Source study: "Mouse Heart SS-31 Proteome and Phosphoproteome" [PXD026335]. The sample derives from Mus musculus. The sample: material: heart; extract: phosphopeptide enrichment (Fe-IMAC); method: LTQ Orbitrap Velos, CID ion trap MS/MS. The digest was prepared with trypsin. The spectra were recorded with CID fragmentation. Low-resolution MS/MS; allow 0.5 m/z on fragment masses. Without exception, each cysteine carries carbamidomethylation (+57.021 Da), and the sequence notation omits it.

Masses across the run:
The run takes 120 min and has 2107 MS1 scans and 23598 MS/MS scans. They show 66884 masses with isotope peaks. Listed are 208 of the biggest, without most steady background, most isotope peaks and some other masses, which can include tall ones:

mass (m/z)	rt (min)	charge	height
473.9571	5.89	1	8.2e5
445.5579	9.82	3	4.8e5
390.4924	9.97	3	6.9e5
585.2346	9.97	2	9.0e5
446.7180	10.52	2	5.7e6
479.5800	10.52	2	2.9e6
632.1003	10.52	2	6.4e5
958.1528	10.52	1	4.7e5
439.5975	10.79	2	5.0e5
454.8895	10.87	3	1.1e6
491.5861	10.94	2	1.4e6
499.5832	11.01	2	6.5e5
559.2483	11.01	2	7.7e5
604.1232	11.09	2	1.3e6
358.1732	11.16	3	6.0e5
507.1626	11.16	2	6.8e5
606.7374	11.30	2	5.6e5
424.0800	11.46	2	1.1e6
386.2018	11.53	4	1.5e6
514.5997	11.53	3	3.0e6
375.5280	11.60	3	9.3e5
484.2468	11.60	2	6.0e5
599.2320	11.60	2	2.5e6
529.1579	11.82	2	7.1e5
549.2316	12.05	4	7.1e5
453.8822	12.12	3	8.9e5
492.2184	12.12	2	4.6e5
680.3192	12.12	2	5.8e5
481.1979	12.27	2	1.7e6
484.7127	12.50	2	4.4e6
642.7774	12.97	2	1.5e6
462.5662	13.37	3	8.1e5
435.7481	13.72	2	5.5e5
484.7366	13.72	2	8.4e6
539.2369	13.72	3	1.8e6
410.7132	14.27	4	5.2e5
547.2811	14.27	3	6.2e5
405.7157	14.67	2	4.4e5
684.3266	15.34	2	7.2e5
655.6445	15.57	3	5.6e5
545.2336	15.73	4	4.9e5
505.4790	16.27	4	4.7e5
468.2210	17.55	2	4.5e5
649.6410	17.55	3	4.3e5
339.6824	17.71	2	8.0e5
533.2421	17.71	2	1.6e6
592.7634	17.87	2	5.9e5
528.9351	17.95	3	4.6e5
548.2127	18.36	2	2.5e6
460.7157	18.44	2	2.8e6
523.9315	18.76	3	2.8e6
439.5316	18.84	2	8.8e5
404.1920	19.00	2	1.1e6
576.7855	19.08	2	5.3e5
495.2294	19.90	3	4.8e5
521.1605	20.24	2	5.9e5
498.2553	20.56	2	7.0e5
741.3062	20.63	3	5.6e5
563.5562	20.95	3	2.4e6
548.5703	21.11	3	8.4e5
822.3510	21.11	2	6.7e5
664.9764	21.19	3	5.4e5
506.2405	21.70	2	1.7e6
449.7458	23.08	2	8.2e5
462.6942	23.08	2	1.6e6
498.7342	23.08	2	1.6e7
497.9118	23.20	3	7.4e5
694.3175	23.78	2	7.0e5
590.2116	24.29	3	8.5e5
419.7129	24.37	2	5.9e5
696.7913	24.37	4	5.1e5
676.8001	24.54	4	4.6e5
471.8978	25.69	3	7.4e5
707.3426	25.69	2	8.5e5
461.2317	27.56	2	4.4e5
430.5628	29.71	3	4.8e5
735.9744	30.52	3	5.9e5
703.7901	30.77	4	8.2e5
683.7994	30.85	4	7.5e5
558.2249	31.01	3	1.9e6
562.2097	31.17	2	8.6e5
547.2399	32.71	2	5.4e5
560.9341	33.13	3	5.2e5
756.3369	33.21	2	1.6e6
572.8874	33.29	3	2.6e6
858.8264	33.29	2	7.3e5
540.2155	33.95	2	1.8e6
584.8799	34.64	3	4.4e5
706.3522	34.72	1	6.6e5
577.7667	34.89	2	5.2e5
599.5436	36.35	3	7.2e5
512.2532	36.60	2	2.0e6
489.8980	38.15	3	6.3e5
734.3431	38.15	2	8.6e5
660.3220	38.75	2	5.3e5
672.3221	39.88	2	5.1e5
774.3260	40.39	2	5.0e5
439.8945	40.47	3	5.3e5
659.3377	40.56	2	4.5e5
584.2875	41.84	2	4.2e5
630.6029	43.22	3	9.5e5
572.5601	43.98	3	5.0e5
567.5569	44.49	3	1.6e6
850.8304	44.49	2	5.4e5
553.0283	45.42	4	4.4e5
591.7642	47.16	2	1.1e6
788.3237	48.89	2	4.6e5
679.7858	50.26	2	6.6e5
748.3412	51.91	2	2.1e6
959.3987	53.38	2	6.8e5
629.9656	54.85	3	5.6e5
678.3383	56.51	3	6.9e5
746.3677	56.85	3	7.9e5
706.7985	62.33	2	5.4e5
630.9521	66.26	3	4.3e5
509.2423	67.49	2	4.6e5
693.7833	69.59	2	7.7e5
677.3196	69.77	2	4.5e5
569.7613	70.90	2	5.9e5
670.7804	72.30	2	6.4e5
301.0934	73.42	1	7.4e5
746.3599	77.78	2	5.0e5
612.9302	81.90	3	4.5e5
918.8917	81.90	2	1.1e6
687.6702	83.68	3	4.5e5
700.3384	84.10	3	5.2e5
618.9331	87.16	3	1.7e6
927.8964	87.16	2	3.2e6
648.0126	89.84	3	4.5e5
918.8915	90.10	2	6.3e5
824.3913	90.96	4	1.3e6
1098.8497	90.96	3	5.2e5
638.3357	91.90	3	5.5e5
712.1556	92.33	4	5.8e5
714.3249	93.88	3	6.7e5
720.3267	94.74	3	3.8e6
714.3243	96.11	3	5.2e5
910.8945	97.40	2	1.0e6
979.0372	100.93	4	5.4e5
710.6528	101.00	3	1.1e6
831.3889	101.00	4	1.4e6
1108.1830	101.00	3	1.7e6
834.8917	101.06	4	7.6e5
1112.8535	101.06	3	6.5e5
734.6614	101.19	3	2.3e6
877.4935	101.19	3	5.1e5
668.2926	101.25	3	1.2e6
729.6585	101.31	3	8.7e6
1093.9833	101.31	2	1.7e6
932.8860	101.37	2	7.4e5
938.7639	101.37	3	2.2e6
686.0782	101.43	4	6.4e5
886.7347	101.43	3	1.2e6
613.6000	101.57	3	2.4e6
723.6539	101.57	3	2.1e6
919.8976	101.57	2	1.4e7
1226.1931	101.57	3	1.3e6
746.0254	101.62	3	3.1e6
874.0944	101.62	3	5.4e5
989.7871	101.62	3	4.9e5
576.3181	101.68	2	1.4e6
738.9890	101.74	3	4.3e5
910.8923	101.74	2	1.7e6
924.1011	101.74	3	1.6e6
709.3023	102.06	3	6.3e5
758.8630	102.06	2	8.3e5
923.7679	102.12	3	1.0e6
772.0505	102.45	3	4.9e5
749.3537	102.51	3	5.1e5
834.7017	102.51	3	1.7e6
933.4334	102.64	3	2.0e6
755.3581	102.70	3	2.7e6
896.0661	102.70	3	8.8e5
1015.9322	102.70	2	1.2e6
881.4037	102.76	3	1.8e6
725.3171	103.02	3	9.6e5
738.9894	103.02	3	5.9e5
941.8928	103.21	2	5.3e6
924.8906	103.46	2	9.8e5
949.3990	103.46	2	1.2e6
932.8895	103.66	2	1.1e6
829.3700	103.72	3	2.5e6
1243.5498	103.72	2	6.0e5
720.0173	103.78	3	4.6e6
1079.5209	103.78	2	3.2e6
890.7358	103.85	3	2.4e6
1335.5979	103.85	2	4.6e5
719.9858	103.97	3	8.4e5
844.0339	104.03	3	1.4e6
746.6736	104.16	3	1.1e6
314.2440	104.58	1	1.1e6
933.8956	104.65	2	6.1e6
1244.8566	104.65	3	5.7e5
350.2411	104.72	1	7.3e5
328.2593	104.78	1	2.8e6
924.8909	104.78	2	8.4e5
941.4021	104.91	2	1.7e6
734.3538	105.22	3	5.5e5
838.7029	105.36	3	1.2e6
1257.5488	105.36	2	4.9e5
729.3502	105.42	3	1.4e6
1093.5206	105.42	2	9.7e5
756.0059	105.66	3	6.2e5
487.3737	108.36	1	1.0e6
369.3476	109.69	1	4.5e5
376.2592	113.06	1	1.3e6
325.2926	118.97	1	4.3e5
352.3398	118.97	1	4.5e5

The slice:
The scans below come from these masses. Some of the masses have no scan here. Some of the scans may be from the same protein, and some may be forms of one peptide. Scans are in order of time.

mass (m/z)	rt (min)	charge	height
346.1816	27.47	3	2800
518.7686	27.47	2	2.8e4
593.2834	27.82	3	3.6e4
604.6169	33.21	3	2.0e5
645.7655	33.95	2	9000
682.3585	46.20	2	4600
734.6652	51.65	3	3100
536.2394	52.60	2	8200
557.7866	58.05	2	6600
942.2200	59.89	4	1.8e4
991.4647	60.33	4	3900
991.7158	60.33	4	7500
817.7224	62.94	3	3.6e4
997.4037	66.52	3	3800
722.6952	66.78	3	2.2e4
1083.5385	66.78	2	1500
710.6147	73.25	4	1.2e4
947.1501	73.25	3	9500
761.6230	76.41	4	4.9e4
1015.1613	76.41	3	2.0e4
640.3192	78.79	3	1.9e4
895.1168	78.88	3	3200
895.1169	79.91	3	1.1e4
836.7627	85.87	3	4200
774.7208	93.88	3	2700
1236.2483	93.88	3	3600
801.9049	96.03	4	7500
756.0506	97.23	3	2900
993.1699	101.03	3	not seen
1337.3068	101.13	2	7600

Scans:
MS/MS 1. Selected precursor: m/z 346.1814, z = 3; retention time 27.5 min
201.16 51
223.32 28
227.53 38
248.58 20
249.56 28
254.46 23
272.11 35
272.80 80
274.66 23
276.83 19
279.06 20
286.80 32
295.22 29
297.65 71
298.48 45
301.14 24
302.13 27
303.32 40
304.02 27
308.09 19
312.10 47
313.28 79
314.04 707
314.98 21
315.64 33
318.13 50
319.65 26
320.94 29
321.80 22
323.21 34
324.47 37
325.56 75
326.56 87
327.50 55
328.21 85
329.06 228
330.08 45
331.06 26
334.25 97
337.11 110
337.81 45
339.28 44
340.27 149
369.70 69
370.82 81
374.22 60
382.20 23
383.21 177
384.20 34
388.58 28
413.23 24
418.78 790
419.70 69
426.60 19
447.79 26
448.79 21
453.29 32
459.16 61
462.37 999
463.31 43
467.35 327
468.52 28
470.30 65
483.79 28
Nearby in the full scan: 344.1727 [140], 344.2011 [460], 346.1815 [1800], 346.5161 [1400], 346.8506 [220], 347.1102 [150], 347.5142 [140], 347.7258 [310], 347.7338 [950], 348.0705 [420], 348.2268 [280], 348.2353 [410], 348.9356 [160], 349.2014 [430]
Best match: LSALGRS(+79.97)PR (0.98)
Protein: Striated muscle-specific serine/threonine-protein kinase (Speg, Q62407)
Peaks accounted for: 326.56 [y5++]; 418.78 [y7++]; 462.37 [y8++]; 201.16 [b2]; 334.25 [b7-H3PO4++ or y6-H3PO4++]; 383.21 [y6++ or b7++]; 340.27 [precursor-H2O+++]

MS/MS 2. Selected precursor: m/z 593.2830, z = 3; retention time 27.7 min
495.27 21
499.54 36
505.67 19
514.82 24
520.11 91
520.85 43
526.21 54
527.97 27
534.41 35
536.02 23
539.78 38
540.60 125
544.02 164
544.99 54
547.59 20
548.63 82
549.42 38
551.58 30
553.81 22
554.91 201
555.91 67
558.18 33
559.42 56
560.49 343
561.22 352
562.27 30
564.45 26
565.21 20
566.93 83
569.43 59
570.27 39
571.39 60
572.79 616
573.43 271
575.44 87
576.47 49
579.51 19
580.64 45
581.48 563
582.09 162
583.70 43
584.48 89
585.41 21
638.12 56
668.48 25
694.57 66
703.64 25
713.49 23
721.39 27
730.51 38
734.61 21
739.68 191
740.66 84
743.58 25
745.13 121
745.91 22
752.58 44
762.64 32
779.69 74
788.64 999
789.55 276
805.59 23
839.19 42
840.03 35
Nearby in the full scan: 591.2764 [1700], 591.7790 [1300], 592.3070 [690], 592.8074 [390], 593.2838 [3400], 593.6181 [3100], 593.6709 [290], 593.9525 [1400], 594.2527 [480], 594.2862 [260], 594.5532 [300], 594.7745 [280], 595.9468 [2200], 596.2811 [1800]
Best match: TTST(+79.97)LQREETFEKK (0.50); else TTS(+79.97)TLQREETFEKK (0.35); else TTSTLQREET(+79.97)FEKK (0.10)
These differ only in where the modification sits.
Protein: Myomesin-1 (Myom1, Q62234)
Fragments explained for the first candidate: 745.13 [y11++]; 788.64 [y12++]; 739.68 [y12-H3PO4++]; 554.91 [b9-H2O++]; 560.49 [precursor-H3PO4+++]

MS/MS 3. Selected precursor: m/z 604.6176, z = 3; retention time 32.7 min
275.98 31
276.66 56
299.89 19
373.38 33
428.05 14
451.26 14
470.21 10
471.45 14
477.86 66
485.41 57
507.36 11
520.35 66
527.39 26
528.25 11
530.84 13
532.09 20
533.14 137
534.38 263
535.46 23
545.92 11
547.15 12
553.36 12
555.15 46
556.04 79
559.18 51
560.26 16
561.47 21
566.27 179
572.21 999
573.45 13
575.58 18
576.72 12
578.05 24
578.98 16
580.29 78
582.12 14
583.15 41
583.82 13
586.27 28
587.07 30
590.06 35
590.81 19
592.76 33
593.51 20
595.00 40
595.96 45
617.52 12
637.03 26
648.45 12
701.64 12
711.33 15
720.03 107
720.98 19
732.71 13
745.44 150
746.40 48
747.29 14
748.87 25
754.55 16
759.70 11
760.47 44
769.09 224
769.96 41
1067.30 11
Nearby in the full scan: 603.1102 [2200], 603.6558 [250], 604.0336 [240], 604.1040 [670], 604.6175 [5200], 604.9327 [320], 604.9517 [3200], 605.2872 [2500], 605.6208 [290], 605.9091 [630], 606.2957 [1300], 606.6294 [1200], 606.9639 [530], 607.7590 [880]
Best match: RRSES(+79.97)SGNLPSVADTR (0.45); else RRSESS(+79.97)GNLPSVADTR (0.30); else RRS(+79.97)ESSGNLPSVADTR (0.25)
These differ only in where the modification sits.
Protein: A-kinase anchor protein 1, mitochondrial (Akap1, O08715)
Fragments explained for the first candidate: 561.47 [y5]; 745.44 [y7]; 559.18 [y11++]; 534.38 [b9++]; 769.09 [b14++]; 485.41 [b9-H3PO4++]; 720.03 [b14-H3PO4++]; 572.21 [precursor-H3PO4+++]; 746.40 [y7 iso1]

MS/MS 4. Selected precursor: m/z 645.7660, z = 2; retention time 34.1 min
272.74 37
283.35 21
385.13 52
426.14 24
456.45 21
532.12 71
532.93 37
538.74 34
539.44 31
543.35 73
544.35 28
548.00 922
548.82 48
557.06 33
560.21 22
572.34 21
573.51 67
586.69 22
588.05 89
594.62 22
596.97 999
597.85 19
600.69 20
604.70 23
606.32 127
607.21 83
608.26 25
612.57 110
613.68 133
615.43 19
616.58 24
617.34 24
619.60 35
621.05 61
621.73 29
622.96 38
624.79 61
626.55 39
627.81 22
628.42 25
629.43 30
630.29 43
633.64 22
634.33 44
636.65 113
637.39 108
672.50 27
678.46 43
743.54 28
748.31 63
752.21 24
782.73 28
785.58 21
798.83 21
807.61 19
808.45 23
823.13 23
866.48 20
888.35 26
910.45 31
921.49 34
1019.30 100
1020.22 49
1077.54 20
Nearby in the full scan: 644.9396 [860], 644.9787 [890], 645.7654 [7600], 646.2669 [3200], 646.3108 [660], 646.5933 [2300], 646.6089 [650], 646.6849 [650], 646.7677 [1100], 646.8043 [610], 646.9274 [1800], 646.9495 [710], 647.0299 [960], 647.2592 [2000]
Best match: RGS(+79.97)S(+79.97)AESALPR (0.95)
Protein: Striated muscle-specific serine/threonine-protein kinase (Speg, Q62407)
Peaks accounted for: 385.13 [y3]; 543.35 [y5]; 910.45 [y8]; 548.00 [b4]; 748.31 [b6]; 1019.30 [b9]; 888.35 [b8-H2O]; 921.49 [b9-H3PO4]; 596.97 [precursor-H3PO4++]; 636.65 [precursor-H2O++]; 544.35 [y5 iso1]; 548.82 [b4 iso1]; 1020.22 [b9 iso1]

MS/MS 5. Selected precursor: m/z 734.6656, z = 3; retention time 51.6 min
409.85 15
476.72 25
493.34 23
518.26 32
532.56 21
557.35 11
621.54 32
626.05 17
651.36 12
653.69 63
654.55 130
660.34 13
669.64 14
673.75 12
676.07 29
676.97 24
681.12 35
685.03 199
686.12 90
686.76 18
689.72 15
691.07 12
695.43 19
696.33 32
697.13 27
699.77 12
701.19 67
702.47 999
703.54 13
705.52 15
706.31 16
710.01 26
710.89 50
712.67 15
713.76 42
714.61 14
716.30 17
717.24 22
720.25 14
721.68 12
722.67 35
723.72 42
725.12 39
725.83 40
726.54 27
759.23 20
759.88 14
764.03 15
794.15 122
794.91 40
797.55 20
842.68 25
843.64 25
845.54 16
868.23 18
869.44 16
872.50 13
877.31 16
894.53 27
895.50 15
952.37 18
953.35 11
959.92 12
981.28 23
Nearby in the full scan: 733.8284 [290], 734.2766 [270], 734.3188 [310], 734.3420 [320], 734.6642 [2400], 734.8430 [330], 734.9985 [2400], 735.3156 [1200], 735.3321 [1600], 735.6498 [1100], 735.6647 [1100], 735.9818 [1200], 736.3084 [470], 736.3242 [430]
Best match: LEKM(+15.99)PS(+79.97)IPEEPEHGDLER (0.90)
Protein: Striated muscle-specific serine/threonine-protein kinase (Speg, Q62407)
Peaks accounted for: 726.54 [y6]; 654.55 [y11++]; 710.89 [y12++]; 518.26 [b4]; 894.53 [b8-H3PO4]; 794.15 [y14-H3PO4++ or y13++]; 702.47 [precursor-H3PO4+++]; 895.50 [b8-H3PO4 iso1]

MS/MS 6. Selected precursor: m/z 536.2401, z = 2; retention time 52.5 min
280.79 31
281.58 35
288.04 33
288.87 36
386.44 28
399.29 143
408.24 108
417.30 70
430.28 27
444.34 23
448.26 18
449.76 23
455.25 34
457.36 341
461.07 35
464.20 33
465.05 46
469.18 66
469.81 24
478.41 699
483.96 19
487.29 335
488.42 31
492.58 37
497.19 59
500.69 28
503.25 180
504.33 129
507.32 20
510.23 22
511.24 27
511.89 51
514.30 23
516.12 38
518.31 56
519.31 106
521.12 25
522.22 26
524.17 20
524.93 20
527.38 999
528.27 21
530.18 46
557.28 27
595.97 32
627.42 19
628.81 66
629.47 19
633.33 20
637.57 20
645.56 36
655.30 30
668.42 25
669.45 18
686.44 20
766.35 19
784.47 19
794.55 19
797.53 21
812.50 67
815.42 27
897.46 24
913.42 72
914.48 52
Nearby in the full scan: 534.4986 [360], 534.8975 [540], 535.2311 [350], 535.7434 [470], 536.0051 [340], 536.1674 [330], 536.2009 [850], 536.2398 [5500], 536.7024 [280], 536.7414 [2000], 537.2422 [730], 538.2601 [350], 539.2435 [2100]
Best match: SATS(+79.97)DLELR (0.90); else SAT(+79.97)SDLELR (0.05)
These differ only in where the modification sits.
Protein: Striated muscle-specific serine/threonine-protein kinase (Speg, Q62407)
Fragments explained for the first candidate: 417.30 [y3]; 812.50 [y6]; 913.42 [y7]; 457.36 [y7++]; 655.30 [b6]; 897.46 [b8]; 399.29 [y3-H2O]; 815.42 [y7-H3PO4]; 408.24 [y7-H3PO4++]; 444.34 [b5-H3PO4]; 557.28 [b6-H3PO4]; 686.44 [b7-H3PO4]; 487.29 [precursor-H3PO4++]; 527.38 [precursor-H2O++]; 914.48 [y7 iso1]

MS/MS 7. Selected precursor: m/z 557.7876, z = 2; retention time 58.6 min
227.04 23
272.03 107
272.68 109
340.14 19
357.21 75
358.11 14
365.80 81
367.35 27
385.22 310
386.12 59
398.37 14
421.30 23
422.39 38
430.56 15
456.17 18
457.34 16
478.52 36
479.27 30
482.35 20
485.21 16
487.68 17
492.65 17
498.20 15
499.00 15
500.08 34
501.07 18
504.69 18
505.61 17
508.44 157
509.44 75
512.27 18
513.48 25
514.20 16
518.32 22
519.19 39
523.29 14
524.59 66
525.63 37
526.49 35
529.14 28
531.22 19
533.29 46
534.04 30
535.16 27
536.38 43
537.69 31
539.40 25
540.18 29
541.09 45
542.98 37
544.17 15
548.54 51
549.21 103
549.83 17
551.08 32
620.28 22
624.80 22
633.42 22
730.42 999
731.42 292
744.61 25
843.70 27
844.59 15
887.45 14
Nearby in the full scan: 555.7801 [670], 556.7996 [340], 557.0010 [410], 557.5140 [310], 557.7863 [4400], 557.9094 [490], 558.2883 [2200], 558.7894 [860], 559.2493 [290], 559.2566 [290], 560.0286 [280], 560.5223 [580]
Best match: SALLPPPS(+79.97)PR (0.99)
Protein: Striated muscle-specific serine/threonine-protein kinase (Speg, Q62407)
Peaks accounted for: 536.38 [y4]; 730.42 [y6]; 365.80 [y6++]; 385.22 [b4]; 482.35 [b5]; 519.19 [y4-NH3]; 367.35 [b4-H2O]; 357.21 [a4]; 272.03 [y2 or b3]; 386.12 [b4 iso1]; 731.42 [y6 iso1]

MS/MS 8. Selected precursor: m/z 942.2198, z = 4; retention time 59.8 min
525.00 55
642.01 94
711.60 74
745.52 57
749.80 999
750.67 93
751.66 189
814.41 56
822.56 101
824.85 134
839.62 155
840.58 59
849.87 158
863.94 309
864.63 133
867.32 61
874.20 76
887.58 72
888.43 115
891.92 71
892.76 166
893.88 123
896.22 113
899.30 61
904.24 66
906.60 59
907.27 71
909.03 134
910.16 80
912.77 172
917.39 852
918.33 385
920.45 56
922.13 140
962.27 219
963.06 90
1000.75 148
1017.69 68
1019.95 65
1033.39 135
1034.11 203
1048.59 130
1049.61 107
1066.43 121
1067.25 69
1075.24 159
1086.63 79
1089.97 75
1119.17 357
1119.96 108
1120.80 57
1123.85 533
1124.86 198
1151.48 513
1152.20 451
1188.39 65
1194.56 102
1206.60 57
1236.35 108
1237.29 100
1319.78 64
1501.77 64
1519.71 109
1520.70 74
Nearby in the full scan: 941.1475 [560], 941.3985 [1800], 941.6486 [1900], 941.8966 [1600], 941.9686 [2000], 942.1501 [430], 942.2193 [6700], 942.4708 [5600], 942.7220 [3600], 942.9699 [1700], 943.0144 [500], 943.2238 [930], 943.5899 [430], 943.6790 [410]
Best match: S(+79.97)PEPSAVTSRDSPQPPEPQPVPEKVPEPKPEPVR at M+1 (0.55); else SPEPSAVTSRDS(+79.97)PQPPEPQPVPEKVPEPKPEPVR at M+1 (0.20); else SPEPS(+79.97)AVTSRDSPQPPEPQPVPEKVPEPKPEPVR at M+1 (0.10)
These differ only in where the modification sits.
Protein: Striated muscle-specific serine/threonine-protein kinase (Speg, Q62407)
Fragments explained for the first candidate: 822.56 [y7]; 1048.59 [y9]; 525.00 [y9++]; 962.27 [y17++]; 642.01 [y17+++]; 1075.24 [y19++]; 1123.85 [y20++]; 749.80 [y20+++]; 1236.35 [y22++]; 891.92 [y24+++]; 1519.71 [b14]; 922.13 [b17++]; 1017.69 [y18-H2O++]; 917.39 [precursor-H3PO4++++]; 1049.61 [y9 iso1]

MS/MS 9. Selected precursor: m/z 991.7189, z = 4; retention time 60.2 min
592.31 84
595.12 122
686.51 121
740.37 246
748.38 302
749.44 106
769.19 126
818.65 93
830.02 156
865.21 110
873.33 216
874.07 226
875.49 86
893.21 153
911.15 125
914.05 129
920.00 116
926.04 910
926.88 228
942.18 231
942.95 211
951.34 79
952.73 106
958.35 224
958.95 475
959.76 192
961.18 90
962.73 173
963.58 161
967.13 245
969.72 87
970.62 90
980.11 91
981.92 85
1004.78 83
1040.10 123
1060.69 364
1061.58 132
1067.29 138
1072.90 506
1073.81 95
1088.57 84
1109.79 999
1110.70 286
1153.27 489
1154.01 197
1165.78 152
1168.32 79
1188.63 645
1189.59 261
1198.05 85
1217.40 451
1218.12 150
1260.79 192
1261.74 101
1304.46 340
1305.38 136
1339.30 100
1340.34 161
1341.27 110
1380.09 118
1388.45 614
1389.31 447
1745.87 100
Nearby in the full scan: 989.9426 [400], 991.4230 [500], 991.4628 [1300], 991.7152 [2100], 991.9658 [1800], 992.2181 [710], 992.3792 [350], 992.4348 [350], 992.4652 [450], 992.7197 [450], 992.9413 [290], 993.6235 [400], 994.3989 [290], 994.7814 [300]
Best match: KSSSTQEPSQQPASSGASPLSASEGPES(+79.97)PGSSRPSVAGLR at M+1 (0.30); else KSSSTQEPSQQPASSGASPLSAS(+79.97)EGPESPGSSRPSVAGLR at M+1 (0.15); else KSSSTQEPSQQPASSGASPLS(+79.97)ASEGPESPGSSRPSVAGLR at M+1 (0.10)
These differ only in where the modification sits.
Protein: ENH isoform 1e (Pdlim5, D9J302), if the peptide is right
Fragments explained for the first candidate: 961.18 [y19++]; 1004.78 [y20++]; 1109.79 [y22++]; 1153.27 [y23++]; 1217.40 [y25++]; 1260.79 [y26++]; 1304.46 [y27++]; 1388.45 [y29++]; 926.04 [y29+++]; 1072.90 [y33+++]; 748.38 [b7]; 595.12 [b11++]; 830.02 [b17++]; 1745.87 [b18]; 1168.32 [y25-H3PO4++]; 969.72 [b20-H2O++]; 1060.69 [b10 or y22-H3PO4++]; 1165.78 [b24++ or y12-H2O]; 1188.63 [b11 or y24++]; 967.13 [precursor-H3PO4++++]; 749.44 [b7 iso1]

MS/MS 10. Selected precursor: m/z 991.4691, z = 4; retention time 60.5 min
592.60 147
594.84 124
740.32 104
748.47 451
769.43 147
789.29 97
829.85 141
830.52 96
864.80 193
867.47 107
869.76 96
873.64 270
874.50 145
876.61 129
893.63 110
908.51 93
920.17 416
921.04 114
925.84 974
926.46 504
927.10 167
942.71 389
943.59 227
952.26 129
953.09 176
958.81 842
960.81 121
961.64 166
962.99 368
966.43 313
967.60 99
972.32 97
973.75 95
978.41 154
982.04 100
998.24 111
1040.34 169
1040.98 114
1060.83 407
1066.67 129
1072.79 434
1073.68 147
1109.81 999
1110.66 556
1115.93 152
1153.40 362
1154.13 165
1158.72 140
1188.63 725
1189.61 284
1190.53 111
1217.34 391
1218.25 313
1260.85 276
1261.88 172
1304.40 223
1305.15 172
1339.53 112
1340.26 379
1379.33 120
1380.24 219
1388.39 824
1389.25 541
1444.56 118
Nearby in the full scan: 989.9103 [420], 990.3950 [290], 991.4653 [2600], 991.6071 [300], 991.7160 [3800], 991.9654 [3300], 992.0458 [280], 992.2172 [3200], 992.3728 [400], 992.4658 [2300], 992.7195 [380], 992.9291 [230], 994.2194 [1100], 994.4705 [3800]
Best match: KSSSTQEPSQQPASSGASPLSAS(+79.97)EGPESPGSSRPSVAGLR (0.45); else KSSSTQEPSQQPASSGASPLSASEGPES(+79.97)PGSSRPSVAGLR (0.35); else KSSSTQEPSQQPASSGASPLS(+79.97)ASEGPESPGSSRPSVAGLR (0.05)
These differ only in where the modification sits.
Protein: ENH isoform 1e (Pdlim5, D9J302)
Fragments explained for the first candidate: 942.71 [y9]; 592.60 [y12++]; 1109.81 [y22++]; 1153.40 [y23++]; 769.43 [y23+++]; 1217.34 [y25++]; 1260.85 [y26++]; 1304.40 [y27++]; 1388.39 [y29++]; 1072.79 [y33+++]; 748.47 [b7]; 594.84 [b11++]; 873.64 [b18++]; 925.84 [y18++ or y29+++]; 1188.63 [b11 or y24++]; 943.59 [y9 iso1]

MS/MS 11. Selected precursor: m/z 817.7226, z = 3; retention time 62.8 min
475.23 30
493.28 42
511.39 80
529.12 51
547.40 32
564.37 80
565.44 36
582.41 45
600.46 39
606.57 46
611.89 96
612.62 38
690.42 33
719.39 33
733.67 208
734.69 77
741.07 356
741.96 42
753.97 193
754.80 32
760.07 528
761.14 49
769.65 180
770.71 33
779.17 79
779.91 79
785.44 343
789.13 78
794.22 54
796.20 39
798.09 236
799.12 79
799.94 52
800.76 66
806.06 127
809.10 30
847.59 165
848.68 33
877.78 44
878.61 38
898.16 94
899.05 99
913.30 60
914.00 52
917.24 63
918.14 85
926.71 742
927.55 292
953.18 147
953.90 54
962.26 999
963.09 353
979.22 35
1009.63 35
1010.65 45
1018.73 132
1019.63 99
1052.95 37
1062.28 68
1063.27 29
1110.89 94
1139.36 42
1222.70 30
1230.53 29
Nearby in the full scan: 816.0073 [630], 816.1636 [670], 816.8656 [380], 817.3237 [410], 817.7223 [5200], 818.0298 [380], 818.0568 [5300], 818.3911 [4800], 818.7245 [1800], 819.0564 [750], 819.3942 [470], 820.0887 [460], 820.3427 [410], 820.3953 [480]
Best match: SSGPSLAGTVESRPQT(+79.97)PLSEASGR (0.90); else SSGPSLAGTVES(+79.97)RPQTPLSEASGR (0.05)
These differ only in where the modification sits.
Protein: Striated muscle-specific serine/threonine-protein kinase (Speg, Q62407)
Fragments explained for the first candidate: 719.39 [y7]; 611.89 [y11++]; 733.67 [y13++]; 798.09 [y14++]; 847.59 [y15++]; 898.16 [y16++]; 926.71 [y17++]; 962.26 [y18++]; 1018.73 [y19++]; 741.07 [y21+++]; 760.07 [y22+++]; 529.12 [b6]; 600.46 [b7]; 953.18 [y18-H2O++]; 769.65 [b16-H3PO4++]; 918.14 [b19-H3PO4++ or y17-NH3++]; 1110.89 [y21++ or b22++]; 785.44 [precursor-H3PO4+++]

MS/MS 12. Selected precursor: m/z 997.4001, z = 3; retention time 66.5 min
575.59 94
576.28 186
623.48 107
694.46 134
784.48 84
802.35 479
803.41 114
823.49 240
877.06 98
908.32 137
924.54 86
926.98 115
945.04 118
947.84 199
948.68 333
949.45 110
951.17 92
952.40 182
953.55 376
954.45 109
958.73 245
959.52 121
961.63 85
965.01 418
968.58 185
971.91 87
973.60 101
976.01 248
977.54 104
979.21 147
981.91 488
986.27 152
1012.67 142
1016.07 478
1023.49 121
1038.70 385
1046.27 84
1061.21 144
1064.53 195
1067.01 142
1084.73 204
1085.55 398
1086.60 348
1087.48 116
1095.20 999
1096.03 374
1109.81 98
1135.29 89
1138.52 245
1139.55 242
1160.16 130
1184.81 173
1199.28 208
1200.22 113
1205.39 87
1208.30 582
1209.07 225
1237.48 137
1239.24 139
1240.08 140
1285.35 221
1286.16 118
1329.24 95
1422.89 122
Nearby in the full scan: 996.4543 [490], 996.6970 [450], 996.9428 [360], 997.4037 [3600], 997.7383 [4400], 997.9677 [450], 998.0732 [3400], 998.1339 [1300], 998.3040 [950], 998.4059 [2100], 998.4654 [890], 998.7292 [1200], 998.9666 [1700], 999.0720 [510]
Best match: TSEEEPEPSVS(+79.97)ENEEVDAEEANSFQK (0.90)
Protein: Beta-taxilin (Txlnb, Q8VBT1)
Peaks accounted for: 623.48 [y5]; 694.46 [y6]; 823.49 [y7]; 952.40 [y8]; 1023.49 [y9]; 1138.52 [y10]; 1237.48 [y11]; 953.55 [y16++]; 1095.20 [y19++]; 1208.30 [y21++]; 576.28 [b5]; 802.35 [b7]; 1085.55 [b10]; 926.98 [b16++]; 1084.73 [b19++]; 1422.89 [b25++]; 965.01 [precursor-H3PO4+++]; 803.41 [b7 iso1]; 1086.60 [b10 iso1]

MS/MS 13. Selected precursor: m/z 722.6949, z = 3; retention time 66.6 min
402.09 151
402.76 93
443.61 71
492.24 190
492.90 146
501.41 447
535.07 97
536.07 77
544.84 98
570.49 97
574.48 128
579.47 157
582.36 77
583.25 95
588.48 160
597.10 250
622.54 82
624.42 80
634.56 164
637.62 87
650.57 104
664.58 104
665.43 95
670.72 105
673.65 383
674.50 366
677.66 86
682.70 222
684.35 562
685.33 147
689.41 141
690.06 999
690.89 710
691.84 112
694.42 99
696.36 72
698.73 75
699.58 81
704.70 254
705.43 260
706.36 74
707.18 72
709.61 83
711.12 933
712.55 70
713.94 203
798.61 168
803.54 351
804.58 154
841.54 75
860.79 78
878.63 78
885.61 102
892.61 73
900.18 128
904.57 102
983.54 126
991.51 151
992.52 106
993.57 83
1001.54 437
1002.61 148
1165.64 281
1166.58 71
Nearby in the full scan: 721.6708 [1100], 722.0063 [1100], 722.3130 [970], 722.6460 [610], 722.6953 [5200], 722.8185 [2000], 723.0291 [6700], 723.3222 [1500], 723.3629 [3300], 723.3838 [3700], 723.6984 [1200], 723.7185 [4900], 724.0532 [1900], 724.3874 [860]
Best match: SLS(+79.97)PAKEVVSSPTPESTTLR (0.90); else S(+79.97)LSPAKEVVSSPTPESTTLR (0.10)
These differ only in where the modification sits.
Protein: Striated muscle-specific serine/threonine-protein kinase (Speg, Q62407)
Fragments explained for the first candidate: 803.54 [y7]; 904.57 [y8]; 1001.54 [y9]; 501.41 [y9++]; 544.84 [y10++]; 588.48 [y11++]; 900.18 [y17++]; 892.61 [b8]; 991.51 [b9]; 1165.64 [b11]; 682.70 [b13++]; 689.41 [y6-NH3]; 574.48 [b11-H2O++]; 673.65 [b13-H2O++]; 583.25 [b11++ or b12-H3PO4++]; 983.54 [y18++ or y9-H2O]; 690.06 [precursor-H3PO4+++]; 804.58 [y7 iso1]; 992.52 [b9 iso1]; 1002.61 [y9 iso1]; 1166.58 [b11 iso1]

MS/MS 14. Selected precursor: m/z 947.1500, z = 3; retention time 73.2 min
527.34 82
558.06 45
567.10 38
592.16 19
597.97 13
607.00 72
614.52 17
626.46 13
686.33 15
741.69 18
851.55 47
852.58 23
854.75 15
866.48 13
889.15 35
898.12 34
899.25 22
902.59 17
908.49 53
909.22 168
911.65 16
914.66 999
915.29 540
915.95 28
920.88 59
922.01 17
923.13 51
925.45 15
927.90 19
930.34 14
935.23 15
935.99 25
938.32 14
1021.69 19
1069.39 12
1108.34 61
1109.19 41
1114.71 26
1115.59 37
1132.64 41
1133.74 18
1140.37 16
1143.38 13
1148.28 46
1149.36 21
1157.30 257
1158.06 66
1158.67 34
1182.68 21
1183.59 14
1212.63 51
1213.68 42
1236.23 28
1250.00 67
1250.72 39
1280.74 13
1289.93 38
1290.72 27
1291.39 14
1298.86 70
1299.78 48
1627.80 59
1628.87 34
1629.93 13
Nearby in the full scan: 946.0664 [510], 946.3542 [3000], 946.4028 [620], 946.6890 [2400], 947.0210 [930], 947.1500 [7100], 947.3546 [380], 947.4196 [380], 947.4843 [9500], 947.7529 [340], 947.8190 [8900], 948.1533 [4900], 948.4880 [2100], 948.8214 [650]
Best match: RLQESPSLSALSETQPPS(+79.97)PARPSVPK (0.90); else RLQESPSLSALS(+79.97)ETQPPSPARPSVPK (0.05)
These differ only in where the modification sits.
Protein: Striated muscle-specific serine/threonine-protein kinase (Speg, Q62407)
Fragments explained for the first candidate: 851.55 [y8]; 1115.59 [y10]; 1212.63 [y11]; 607.00 [y11++]; 1182.68 [b11]; 1627.80 [b15]; 1114.71 [y11-H3PO4]; 915.95 [y18-H3PO4++]; 1250.00 [b24-H3PO4++]; 527.34 [y5 or b4]; 1157.30 [y22++ or b21++]; 914.66 [precursor-H3PO4+++]; 852.58 [y8 iso1]; 1183.59 [b11 iso1]; 1213.68 [y11 iso1]; 1628.87 [b15 iso1]

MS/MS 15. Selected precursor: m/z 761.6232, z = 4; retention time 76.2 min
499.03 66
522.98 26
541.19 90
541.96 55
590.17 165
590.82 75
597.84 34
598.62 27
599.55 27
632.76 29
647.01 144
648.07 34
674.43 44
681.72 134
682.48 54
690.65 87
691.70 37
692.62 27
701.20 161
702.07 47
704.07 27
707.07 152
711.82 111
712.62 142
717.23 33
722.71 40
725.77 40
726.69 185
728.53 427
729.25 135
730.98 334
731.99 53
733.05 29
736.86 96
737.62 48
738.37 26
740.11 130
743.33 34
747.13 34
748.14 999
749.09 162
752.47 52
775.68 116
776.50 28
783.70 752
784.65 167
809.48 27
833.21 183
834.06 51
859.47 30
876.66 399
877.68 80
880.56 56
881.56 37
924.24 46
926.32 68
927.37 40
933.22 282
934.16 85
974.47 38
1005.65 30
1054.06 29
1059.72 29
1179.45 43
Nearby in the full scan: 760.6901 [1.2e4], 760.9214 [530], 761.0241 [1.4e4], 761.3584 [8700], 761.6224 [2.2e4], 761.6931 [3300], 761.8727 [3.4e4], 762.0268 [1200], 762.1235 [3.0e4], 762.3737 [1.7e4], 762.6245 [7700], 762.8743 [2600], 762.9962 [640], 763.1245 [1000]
Best match: RLS(+79.97)EEACPGVLSVAPTVTQPPGREEQR (0.90)
Protein: A-kinase anchor protein 1, mitochondrial (Akap1, O08715)
Peaks accounted for: 717.23 [y5]; 748.14 [y13++]; 783.70 [y14++]; 833.21 [y15++]; 876.66 [y16++]; 933.22 [y17++]; 1059.72 [y20++]; 707.07 [y20+++]; 926.32 [b7]; 1179.45 [b10]; 590.17 [b10++]; 647.01 [b11++]; 740.11 [b13++]; 775.68 [b14++]; 597.84 [b11-H3PO4++]; 730.98 [b13-H2O++]; 726.69 [b14-H3PO4++]; 541.19 [b10-H3PO4++ or b9++]; 927.37 [b7 iso1]

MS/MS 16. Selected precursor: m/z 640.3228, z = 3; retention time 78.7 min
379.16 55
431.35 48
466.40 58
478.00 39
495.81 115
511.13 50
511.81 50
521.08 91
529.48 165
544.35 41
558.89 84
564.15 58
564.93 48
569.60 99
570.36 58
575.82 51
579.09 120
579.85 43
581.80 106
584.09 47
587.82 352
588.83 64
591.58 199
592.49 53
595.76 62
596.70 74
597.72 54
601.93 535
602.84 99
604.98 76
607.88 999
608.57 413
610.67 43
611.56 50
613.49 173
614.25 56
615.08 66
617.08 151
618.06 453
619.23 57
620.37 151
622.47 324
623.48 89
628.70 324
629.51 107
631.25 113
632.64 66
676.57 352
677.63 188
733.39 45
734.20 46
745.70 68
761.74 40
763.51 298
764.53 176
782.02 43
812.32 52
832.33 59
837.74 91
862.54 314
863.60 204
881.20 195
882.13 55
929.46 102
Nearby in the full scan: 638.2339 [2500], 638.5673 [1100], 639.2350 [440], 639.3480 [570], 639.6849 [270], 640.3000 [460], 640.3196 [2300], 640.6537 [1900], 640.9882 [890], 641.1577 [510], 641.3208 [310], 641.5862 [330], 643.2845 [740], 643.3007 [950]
Best match: ASSGKSS(+79.97)PFKVSPLSFGR (0.30); else ASS(+79.97)GKSSPFKVSPLSFGR (0.25); else ASSGKS(+79.97)SPFKVSPLSFGR (0.25); else AS(+79.97)SGKSSPFKVSPLSFGR (0.05)
These differ only in where the modification sits.
Protein: Caveolae-associated protein 2 (Cavin2, Q63918)
Fragments explained for the first candidate: 466.40 [y4]; 676.57 [y6]; 763.51 [y7]; 862.54 [y8]; 495.81 [y9++]; 569.60 [y10++]; 618.06 [y11++]; 837.74 [y15++]; 558.89 [y15+++]; 881.20 [y16++]; 587.82 [y16+++]; 431.35 [b5]; 929.46 [b9]; 529.48 [b10++]; 579.09 [b11++]; 622.47 [b12++]; 613.49 [b12-H2O++]; 607.88 [precursor-H3PO4+++]; 677.63 [y6 iso1]; 764.53 [y7 iso1]; 863.60 [y8 iso1]

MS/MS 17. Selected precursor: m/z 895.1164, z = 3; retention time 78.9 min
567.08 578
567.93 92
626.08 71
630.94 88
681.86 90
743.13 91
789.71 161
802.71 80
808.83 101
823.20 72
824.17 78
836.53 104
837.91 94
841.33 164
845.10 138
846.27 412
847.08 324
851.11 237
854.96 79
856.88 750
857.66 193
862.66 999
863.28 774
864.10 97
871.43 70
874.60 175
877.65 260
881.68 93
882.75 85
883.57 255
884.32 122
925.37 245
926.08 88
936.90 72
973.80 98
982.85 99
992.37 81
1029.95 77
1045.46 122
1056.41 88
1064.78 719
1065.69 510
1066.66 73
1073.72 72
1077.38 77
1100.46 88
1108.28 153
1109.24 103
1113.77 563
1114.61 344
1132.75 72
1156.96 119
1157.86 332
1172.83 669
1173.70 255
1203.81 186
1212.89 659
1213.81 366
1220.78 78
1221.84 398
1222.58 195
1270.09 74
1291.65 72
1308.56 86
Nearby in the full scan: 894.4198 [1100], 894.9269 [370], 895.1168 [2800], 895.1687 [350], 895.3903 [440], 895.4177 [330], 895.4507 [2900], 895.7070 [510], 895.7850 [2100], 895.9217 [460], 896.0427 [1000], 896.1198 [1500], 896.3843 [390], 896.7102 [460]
Best match: LQESPS(+79.97)LSALSETQPPSPARPSVPK (0.60); else LQES(+79.97)PSLSALSETQPPSPARPSVPK (0.30); else LQESPSLS(+79.97)ALSETQPPSPARPSVPK (0.10)
These differ only in where the modification sits.
Protein: Striated muscle-specific serine/threonine-protein kinase (Speg, Q62407)
Fragments explained for the first candidate: 1132.75 [y11]; 567.08 [y11++]; 630.94 [y12++]; 681.86 [y13++]; 789.71 [y15++]; 846.27 [y16++]; 881.68 [y17++]; 925.37 [y18++]; 1113.77 [y21++]; 1156.96 [y22++]; 1221.84 [y23++]; 1108.28 [y22-H3PO4++]; 1172.83 [y23-H3PO4++]; 1029.95 [b20-H3PO4++]; 1064.78 [y21-H3PO4++ or y20++]; 862.66 [precursor-H3PO4+++]

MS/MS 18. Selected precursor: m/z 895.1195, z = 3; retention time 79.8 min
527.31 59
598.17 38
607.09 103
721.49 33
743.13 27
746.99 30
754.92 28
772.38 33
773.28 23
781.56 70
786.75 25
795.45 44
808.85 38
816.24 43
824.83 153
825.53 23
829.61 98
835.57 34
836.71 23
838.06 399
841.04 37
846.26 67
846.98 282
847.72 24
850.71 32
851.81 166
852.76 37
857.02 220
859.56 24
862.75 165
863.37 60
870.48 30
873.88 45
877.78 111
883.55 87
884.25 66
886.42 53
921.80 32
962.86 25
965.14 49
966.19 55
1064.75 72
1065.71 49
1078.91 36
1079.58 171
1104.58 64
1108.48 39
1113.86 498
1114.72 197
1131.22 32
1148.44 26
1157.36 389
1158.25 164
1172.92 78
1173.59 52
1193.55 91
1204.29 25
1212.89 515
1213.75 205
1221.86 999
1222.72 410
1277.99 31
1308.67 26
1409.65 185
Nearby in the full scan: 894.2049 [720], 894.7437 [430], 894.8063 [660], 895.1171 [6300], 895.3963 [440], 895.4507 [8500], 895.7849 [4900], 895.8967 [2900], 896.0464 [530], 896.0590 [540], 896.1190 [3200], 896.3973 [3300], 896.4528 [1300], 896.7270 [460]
Compared with scan 14, this peptide measures about 156.09 Da lighter. Recurring here: that scan's y8, y11 and y11++.
Best match: LQESPSLSALSETQPPS(+79.97)PARPSVPK (0.95)
Protein: Striated muscle-specific serine/threonine-protein kinase (Speg, Q62407)
Peaks accounted for: 851.81 [y8]; 1212.89 [y11]; 607.09 [y11++]; 829.61 [y15++]; 886.42 [y16++]; 921.80 [y17++]; 1157.36 [y22++]; 1221.86 [y23++]; 1064.75 [y21-H3PO4++]; 1108.48 [y22-H3PO4++]; 1172.92 [y23-H3PO4++]; 824.83 [b16-H2O++]; 1078.91 [b21-H3PO4++]; 1113.86 [b11 or y21++]; 862.75 [precursor-H3PO4+++]; 852.76 [y8 iso1]; 1213.75 [y11 iso1]

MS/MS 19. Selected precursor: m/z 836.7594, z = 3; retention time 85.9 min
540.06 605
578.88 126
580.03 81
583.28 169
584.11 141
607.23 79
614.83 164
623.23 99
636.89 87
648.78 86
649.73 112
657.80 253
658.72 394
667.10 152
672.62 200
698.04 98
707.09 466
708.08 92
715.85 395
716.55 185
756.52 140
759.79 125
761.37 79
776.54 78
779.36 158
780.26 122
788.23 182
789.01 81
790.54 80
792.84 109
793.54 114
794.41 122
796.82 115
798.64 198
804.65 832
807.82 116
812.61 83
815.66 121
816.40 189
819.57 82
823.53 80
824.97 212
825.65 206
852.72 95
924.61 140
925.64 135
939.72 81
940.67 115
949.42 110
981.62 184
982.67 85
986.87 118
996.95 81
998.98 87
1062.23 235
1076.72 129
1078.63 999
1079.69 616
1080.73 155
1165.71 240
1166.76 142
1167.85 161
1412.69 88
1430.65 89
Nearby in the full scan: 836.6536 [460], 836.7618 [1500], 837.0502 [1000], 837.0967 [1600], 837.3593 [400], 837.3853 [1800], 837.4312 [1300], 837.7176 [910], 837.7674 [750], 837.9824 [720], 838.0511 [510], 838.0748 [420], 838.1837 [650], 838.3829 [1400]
Best match: GSGRSS(+79.97)PAPNPALASPGPAQLQLVR (0.65); else GS(+79.97)GRSSPAPNPALASPGPAQLQLVR (0.15); else GSGRS(+79.97)SPAPNPALASPGPAQLQLVR (0.15)
These differ only in where the modification sits.
Protein: KN motif and ankyrin repeat domain-containing protein 3 (Kank3, Q9Z1P7)
Fragments explained for the first candidate: 756.52 [y6]; 924.61 [y8]; 981.62 [y9]; 1078.63 [y10]; 540.06 [y10++]; 1165.71 [y11]; 759.79 [y15++]; 816.40 [y16++]; 949.42 [y19++]; 636.89 [b13++]; 672.62 [b14++]; 1430.65 [b15]; 715.85 [b15++]; 1167.85 [b24++]; 779.36 [b9-H3PO4]; 707.09 [b15-H2O++]; 667.10 [b15-H3PO4++ or y13-NH3++]; 792.84 [b17++ or b18-H3PO4++]; 982.67 [y9 iso1]; 1079.69 [y10 iso1]; 1166.76 [y11 iso1]

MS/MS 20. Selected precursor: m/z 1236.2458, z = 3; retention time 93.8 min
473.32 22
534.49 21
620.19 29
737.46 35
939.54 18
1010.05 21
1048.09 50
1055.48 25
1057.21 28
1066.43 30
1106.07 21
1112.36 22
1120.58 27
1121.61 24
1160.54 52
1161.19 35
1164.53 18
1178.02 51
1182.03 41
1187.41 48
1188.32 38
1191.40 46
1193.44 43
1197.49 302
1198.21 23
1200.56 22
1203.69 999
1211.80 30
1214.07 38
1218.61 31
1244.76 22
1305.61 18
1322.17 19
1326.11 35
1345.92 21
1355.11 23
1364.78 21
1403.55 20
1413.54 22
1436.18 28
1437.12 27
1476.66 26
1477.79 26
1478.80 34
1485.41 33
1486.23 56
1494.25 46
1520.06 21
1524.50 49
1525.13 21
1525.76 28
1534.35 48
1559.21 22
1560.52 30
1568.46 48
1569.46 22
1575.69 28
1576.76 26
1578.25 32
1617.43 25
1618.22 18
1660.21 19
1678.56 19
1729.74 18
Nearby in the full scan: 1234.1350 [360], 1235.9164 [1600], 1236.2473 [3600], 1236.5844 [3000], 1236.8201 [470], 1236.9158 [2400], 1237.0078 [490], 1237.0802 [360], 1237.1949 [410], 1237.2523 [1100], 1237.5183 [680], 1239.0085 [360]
Best match: KTASAYDYGYSHGLTDSSLLLEDYSSKLS(+79.97)PQTK at M+1 (0.50); else KTASAYDYGYSHGLTDSSLLLEDYSS(+79.97)KLSPQTK at M+1 (0.20); else KTASAYDYGYSHGLTDSSLLLEDYS(+79.97)SKLSPQTK at M+1 (0.15)
These differ only in where the modification sits.
Protein: Myomesin-1 (Myom1, Q62234)
Fragments explained for the first candidate: 473.32 [y4]; 1055.48 [y9]; 1218.61 [y10]; 1575.69 [y13]; 1485.41 [y26++]; 737.46 [b7]; 1200.56 [y10-H2O]; 1364.78 [y12-H3PO4]; 1436.18 [y26-H3PO4++]; 1568.46 [b29-H3PO4++]; 1203.69 [precursor-H3PO4+++]; 1576.76 [y13 iso1]

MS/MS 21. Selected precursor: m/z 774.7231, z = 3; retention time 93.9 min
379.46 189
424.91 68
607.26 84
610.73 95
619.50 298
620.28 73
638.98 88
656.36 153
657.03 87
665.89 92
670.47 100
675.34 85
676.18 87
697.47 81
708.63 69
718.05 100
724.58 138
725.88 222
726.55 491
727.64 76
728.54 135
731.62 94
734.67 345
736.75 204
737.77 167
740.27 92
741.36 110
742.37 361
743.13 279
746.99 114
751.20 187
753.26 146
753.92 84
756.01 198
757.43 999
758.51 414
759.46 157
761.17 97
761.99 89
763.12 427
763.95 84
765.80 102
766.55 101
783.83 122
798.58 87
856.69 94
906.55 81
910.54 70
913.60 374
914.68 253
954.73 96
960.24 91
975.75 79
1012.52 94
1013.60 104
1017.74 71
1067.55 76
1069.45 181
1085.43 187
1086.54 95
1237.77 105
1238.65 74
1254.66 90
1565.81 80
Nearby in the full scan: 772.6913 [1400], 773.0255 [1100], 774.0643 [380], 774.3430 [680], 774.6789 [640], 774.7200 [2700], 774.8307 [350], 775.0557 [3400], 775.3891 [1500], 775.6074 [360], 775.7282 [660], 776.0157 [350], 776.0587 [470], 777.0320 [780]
Best match: KQS(+79.97)VFGASSLPAGVGVPEQLDR (0.60); else KQSVFGAS(+79.97)SLPAGVGVPEQLDR (0.25); else KQSVFGASS(+79.97)LPAGVGVPEQLDR (0.15)
These differ only in where the modification sits.
Protein: Inositol 1,4,5-trisphosphate-gated calcium channel ITPR3 (Itpr3, P70227)
Fragments explained for the first candidate: 757.43 [y6]; 379.46 [y6++]; 856.69 [y7]; 913.60 [y8]; 1012.52 [y9]; 1069.45 [y10]; 1237.77 [y12]; 619.50 [y12++]; 676.18 [y13++]; 763.12 [y15++]; 798.58 [y16++]; 670.47 [b5]; 1085.43 [b10]; 1565.81 [b16]; 783.83 [b16++]; 740.27 [y6-NH3]; 1067.55 [b10-H2O]; 734.67 [b16-H3PO4++]; 742.37 [precursor-H3PO4+++]; 758.51 [y6 iso1]; 914.68 [y8 iso1]; 1086.54 [b10 iso1]; 1238.65 [y12 iso1]

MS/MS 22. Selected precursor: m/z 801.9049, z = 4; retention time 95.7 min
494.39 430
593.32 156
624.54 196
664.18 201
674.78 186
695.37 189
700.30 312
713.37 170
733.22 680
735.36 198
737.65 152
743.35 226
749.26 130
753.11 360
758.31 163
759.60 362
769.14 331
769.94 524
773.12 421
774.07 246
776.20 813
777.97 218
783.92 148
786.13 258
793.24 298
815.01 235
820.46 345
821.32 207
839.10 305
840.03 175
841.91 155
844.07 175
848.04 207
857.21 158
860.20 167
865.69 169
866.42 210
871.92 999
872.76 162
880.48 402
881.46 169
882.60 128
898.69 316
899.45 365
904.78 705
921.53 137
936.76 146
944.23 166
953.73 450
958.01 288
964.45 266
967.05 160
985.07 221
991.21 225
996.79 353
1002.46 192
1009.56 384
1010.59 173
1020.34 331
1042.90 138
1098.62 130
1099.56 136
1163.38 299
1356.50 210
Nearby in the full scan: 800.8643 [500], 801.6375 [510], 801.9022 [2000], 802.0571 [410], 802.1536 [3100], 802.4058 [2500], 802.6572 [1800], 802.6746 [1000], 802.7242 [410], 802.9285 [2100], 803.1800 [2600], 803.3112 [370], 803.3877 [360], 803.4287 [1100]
Best match: ARVPTVPPRPGSS(+79.97)LSGSIENLESEAVFEAK (0.30); else ARVPTVPPRPGSSLS(+79.97)GSIENLESEAVFEAK (0.25); else ARVPTVPPRPGS(+79.97)SLSGSIENLESEAVFEAK (0.25); else ARVPTVPPRPGSSLSGS(+79.97)IENLESEAVFEAK (0.10)
These differ only in where the modification sits.
Protein: Striated muscle-specific serine/threonine-protein kinase (Speg, Q62407)
Fragments explained for the first candidate: 494.39 [y4]; 593.32 [y5]; 880.48 [y8]; 1009.56 [y9]; 624.54 [b6]; 820.46 [b16++]; 985.07 [b19++]; 695.37 [b20+++]; 1098.62 [b21++]; 1163.38 [b22++]; 848.04 [b24+++]; 1356.50 [b26++]; 904.78 [b26+++]; 953.73 [b27+++]; 996.79 [b28+++]; 1020.34 [b29+++]; 815.01 [b17-H3PO4++]; 700.30 [b21-H3PO4+++]; 839.10 [b25-H3PO4+++]; 743.35 [b15-H3PO4++ or b22-H3PO4+++]; 881.46 [y8 iso1]; 1010.59 [y9 iso1]

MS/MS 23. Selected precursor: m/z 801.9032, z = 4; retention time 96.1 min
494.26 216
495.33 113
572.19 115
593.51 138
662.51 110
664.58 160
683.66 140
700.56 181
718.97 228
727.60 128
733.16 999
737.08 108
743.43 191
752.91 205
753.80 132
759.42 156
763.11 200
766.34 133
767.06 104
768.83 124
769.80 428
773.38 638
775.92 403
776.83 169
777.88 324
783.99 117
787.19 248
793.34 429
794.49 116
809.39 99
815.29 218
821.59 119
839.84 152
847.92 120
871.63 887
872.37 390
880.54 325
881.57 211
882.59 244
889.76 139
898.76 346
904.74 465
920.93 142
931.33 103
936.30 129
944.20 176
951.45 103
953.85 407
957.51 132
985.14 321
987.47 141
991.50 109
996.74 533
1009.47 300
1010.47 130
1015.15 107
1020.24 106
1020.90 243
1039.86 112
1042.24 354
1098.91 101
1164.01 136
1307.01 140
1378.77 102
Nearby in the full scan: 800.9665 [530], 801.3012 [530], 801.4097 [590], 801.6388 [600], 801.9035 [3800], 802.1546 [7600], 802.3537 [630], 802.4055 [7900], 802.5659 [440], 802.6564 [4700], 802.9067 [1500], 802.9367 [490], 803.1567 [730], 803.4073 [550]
Best match: ARVPTVPPRPGSSLS(+79.97)GSIENLESEAVFEAK (0.25); else ARVPTVPPRPGSS(+79.97)LSGSIENLESEAVFEAK (0.20); else ARVPTVPPRPGS(+79.97)SLSGSIENLESEAVFEAK (0.15); else ARVPTVPPRPGSSLSGS(+79.97)IENLESEAVFEAK (0.15)
These differ only in where the modification sits.
Protein: Striated muscle-specific serine/threonine-protein kinase (Speg, Q62407)
Fragments explained for the first candidate: 494.26 [y4]; 593.51 [y5]; 793.34 [y7]; 880.54 [y8]; 1009.47 [y9]; 985.14 [b19++]; 1042.24 [b20++]; 1098.91 [b21++]; 775.92 [b22+++]; 904.74 [b26+++]; 953.85 [b27+++]; 996.74 [b28+++]; 991.50 [y9-H2O]; 957.51 [b9-NH3]; 936.30 [b19-H3PO4++]; 871.63 [b18-H3PO4++ or b25+++]; 920.93 [b18++ or b27-H3PO4+++]; 1307.01 [b25++ or b26-H3PO4++]; 777.88 [precursor-H3PO4++++]; 794.49 [y7 iso1]; 881.57 [y8 iso1]; 1010.47 [y9 iso1]

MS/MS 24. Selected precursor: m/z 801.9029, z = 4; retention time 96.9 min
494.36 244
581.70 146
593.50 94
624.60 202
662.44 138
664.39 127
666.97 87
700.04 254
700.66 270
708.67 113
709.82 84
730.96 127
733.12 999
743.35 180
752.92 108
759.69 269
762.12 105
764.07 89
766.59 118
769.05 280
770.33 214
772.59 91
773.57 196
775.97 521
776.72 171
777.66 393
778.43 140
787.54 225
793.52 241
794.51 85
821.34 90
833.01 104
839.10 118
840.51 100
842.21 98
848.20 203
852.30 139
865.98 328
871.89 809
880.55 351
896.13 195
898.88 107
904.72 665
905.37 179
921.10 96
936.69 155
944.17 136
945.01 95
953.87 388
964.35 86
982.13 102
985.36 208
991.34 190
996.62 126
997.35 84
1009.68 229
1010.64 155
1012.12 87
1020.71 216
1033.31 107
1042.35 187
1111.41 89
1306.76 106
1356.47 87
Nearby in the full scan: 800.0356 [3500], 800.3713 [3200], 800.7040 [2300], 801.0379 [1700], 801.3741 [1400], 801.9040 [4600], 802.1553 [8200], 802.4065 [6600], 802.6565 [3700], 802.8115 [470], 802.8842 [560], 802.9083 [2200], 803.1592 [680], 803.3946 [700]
Best match: ARVPTVPPRPGSSLSGS(+79.97)IENLESEAVFEAK (0.30); else ARVPTVPPRPGSSLS(+79.97)GSIENLESEAVFEAK (0.25); else ARVPTVPPRPGSS(+79.97)LSGSIENLESEAVFEAK (0.10); else ARVPTVPPRPGS(+79.97)SLSGSIENLESEAVFEAK (0.10)
These differ only in where the modification sits.
Protein: Striated muscle-specific serine/threonine-protein kinase (Speg, Q62407), if the peptide is right
Fragments explained for the first candidate: 494.36 [y4]; 593.50 [y5]; 664.39 [y6]; 793.52 [y7]; 880.55 [y8]; 1009.68 [y9]; 852.30 [y15++]; 708.67 [b14++]; 985.36 [b19++]; 1042.35 [b20++]; 733.12 [b21+++]; 775.97 [b22+++]; 1306.76 [b25++]; 1356.47 [b26++]; 904.72 [b26+++]; 953.87 [b27+++]; 777.66 [precursor-H3PO4++++]; 794.51 [y7 iso1]; 1010.64 [y9 iso1]

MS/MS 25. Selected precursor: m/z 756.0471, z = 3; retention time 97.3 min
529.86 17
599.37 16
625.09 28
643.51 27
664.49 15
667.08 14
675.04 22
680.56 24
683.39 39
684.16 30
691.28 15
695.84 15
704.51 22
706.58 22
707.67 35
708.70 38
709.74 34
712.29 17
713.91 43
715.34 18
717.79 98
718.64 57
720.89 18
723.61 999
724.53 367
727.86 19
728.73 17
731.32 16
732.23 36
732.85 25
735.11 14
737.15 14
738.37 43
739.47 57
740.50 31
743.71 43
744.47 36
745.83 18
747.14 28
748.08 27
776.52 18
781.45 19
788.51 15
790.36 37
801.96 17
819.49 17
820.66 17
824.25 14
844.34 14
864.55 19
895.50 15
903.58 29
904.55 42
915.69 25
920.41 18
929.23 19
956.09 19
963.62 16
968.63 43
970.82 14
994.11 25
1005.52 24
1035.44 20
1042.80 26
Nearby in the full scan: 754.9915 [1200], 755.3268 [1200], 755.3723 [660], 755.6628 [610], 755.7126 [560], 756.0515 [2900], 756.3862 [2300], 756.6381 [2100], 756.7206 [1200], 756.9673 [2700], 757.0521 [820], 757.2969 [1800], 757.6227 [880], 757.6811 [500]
Best match: unknown

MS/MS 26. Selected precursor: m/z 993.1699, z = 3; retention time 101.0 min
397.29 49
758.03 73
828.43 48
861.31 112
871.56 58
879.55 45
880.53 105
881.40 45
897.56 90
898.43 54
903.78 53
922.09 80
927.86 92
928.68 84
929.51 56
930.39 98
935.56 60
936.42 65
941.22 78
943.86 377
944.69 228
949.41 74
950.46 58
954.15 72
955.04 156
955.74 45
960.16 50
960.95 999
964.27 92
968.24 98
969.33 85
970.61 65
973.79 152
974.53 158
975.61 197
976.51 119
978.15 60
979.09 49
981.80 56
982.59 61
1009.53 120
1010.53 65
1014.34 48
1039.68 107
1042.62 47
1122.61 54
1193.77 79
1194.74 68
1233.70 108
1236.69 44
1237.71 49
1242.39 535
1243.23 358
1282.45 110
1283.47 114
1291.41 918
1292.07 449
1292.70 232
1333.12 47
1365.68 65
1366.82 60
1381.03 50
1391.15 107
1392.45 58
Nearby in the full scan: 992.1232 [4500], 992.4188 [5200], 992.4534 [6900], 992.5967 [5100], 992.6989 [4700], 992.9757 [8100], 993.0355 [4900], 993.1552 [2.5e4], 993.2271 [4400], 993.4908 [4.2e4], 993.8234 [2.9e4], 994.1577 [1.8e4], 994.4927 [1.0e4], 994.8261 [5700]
Best match: VPTVPPRPGSS(+79.97)LSGSIENLESEAVFEAK (0.20); else VPTVPPRPGSSLS(+79.97)GSIENLESEAVFEAK (0.20); else VPTVPPRPGS(+79.97)SLSGSIENLESEAVFEAK (0.20); else VPTVPPRPGSSLSGS(+79.97)IENLESEAVFEAK (0.15)
These differ only in where the modification sits.
Protein: Striated muscle-specific serine/threonine-protein kinase (Speg, Q62407), if the peptide is right
Fragments explained for the first candidate: 880.53 [y8]; 1009.53 [y9]; 1122.61 [y10]; 1236.69 [y11]; 1365.68 [y12]; 1291.41 [y24++]; 861.31 [y24+++]; 1391.15 [y26++]; 397.29 [b4]; 871.56 [b17++]; 1292.07 [y25-H3PO4++]; 970.61 [b10-H2O]; 758.03 [b16-H3PO4++]; 879.55 [b18-H3PO4++]; 1233.70 [b24-H2O++ or y23-H2O++]; 1282.45 [y24-H2O++ or y24-NH3++]; 960.95 [precursor-H3PO4+++]; 881.40 [y8 iso1]; 1010.53 [y9 iso1]; 1366.82 [y12 iso1]

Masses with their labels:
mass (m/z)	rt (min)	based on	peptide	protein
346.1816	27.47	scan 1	LSALGRS(+79.97)PR	Speg
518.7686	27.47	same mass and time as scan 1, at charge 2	LSALGRS(+79.97)PR	Speg
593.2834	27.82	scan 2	TTST(+79.97)LQREETFEKK (site uncertain)	Myom1
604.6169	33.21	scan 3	RRSES(+79.97)SGNLPSVADTR (site uncertain)	Akap1
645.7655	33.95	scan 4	RGS(+79.97)S(+79.97)AESALPR	Speg
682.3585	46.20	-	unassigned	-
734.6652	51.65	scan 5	LEKM(+15.99)PS(+79.97)IPEEPEHGDLER	Speg
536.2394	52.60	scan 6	SATS(+79.97)DLELR (site uncertain)	Speg
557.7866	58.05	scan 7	SALLPPPS(+79.97)PR	Speg
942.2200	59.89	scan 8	S(+79.97)PEPSAVTSRDSPQPPEPQPVPEKVPEPKPEPVR at M+1 (site uncertain)	Speg
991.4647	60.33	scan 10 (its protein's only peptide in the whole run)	KSSSTQEPSQQPASSGASPLSAS(+79.97)EGPESPGSSRPSVAGLR (site uncertain)	Pdlim5 (rests on one peptide)
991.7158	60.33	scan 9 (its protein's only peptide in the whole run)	KSSSTQEPSQQPASSGASPLSASEGPES(+79.97)PGSSRPSVAGLR at M+1 (only a guess)	Pdlim5, if the peptide is right (rests on one peptide)
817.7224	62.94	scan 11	SSGPSLAGTVESRPQT(+79.97)PLSEASGR (site uncertain)	Speg
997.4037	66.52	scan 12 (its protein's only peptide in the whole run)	TSEEEPEPSVS(+79.97)ENEEVDAEEANSFQK	Txlnb (rests on one peptide)
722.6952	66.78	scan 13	SLS(+79.97)PAKEVVSSPTPESTTLR (site uncertain)	Speg
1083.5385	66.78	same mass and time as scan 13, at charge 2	SLS(+79.97)PAKEVVSSPTPESTTLR (site uncertain)	Speg
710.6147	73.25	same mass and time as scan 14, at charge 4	RLQESPSLSALSETQPPS(+79.97)PARPSVPK (site uncertain)	Speg
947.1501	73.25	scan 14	RLQESPSLSALSETQPPS(+79.97)PARPSVPK (site uncertain)	Speg
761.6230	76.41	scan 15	RLS(+79.97)EEACPGVLSVAPTVTQPPGREEQR	Akap1
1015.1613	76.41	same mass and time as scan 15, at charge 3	RLS(+79.97)EEACPGVLSVAPTVTQPPGREEQR	Akap1
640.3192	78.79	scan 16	ASSGKSS(+79.97)PFKVSPLSFGR (site uncertain)	Cavin2
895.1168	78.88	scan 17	LQESPS(+79.97)LSALSETQPPSPARPSVPK (site uncertain)	Speg
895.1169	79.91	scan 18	LQESPSLSALSETQPPS(+79.97)PARPSVPK	Speg
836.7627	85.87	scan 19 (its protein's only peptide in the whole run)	GSGRSS(+79.97)PAPNPALASPGPAQLQLVR (site uncertain)	Kank3 (rests on one peptide)
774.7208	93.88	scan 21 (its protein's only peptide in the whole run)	KQS(+79.97)VFGASSLPAGVGVPEQLDR (site uncertain)	Itpr3 (rests on one peptide)
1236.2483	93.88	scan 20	KTASAYDYGYSHGLTDSSLLLEDYSSKLS(+79.97)PQTK at M+1 (site uncertain)	Myom1
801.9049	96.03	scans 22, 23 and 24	ARVPTVPPRPGSS(+79.97)LSGSIENLESEAVFEAK (site uncertain)	Speg
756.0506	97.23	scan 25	unassigned	-
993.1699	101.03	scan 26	VPTVPPRPGSS(+79.97)LSGSIENLESEAVFEAK (only a guess)	Speg, if the peptide is right
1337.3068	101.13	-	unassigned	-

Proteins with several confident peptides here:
- Scans 1, 4, 5, 6, 7, 8, 11, 13, 14, 17, 18, 22 and 23: 11 peptides of Striated muscle-specific serine/threonine-protein kinase (Speg, Q62407). These scans cover residues 309-318, 364-396, 490-498, 1172-1189, 2017-2027, 2165-2190, 2196-2229, 2311-2340 and 2934-2953 of its 3262 residues. Scans 24 and 26 may belong here too.
- Scans 2 and 20: 2 peptides of Myomesin-1 (Myom1, Q62234). These scans cover residues 96-128 and 207-220 of its 1667 residues.
- Scans 3 and 15: 2 peptides of A-kinase anchor protein 1, mitochondrial (Akap1, O08715). These scans cover residues 53-79 and 99-114 of its 857 residues.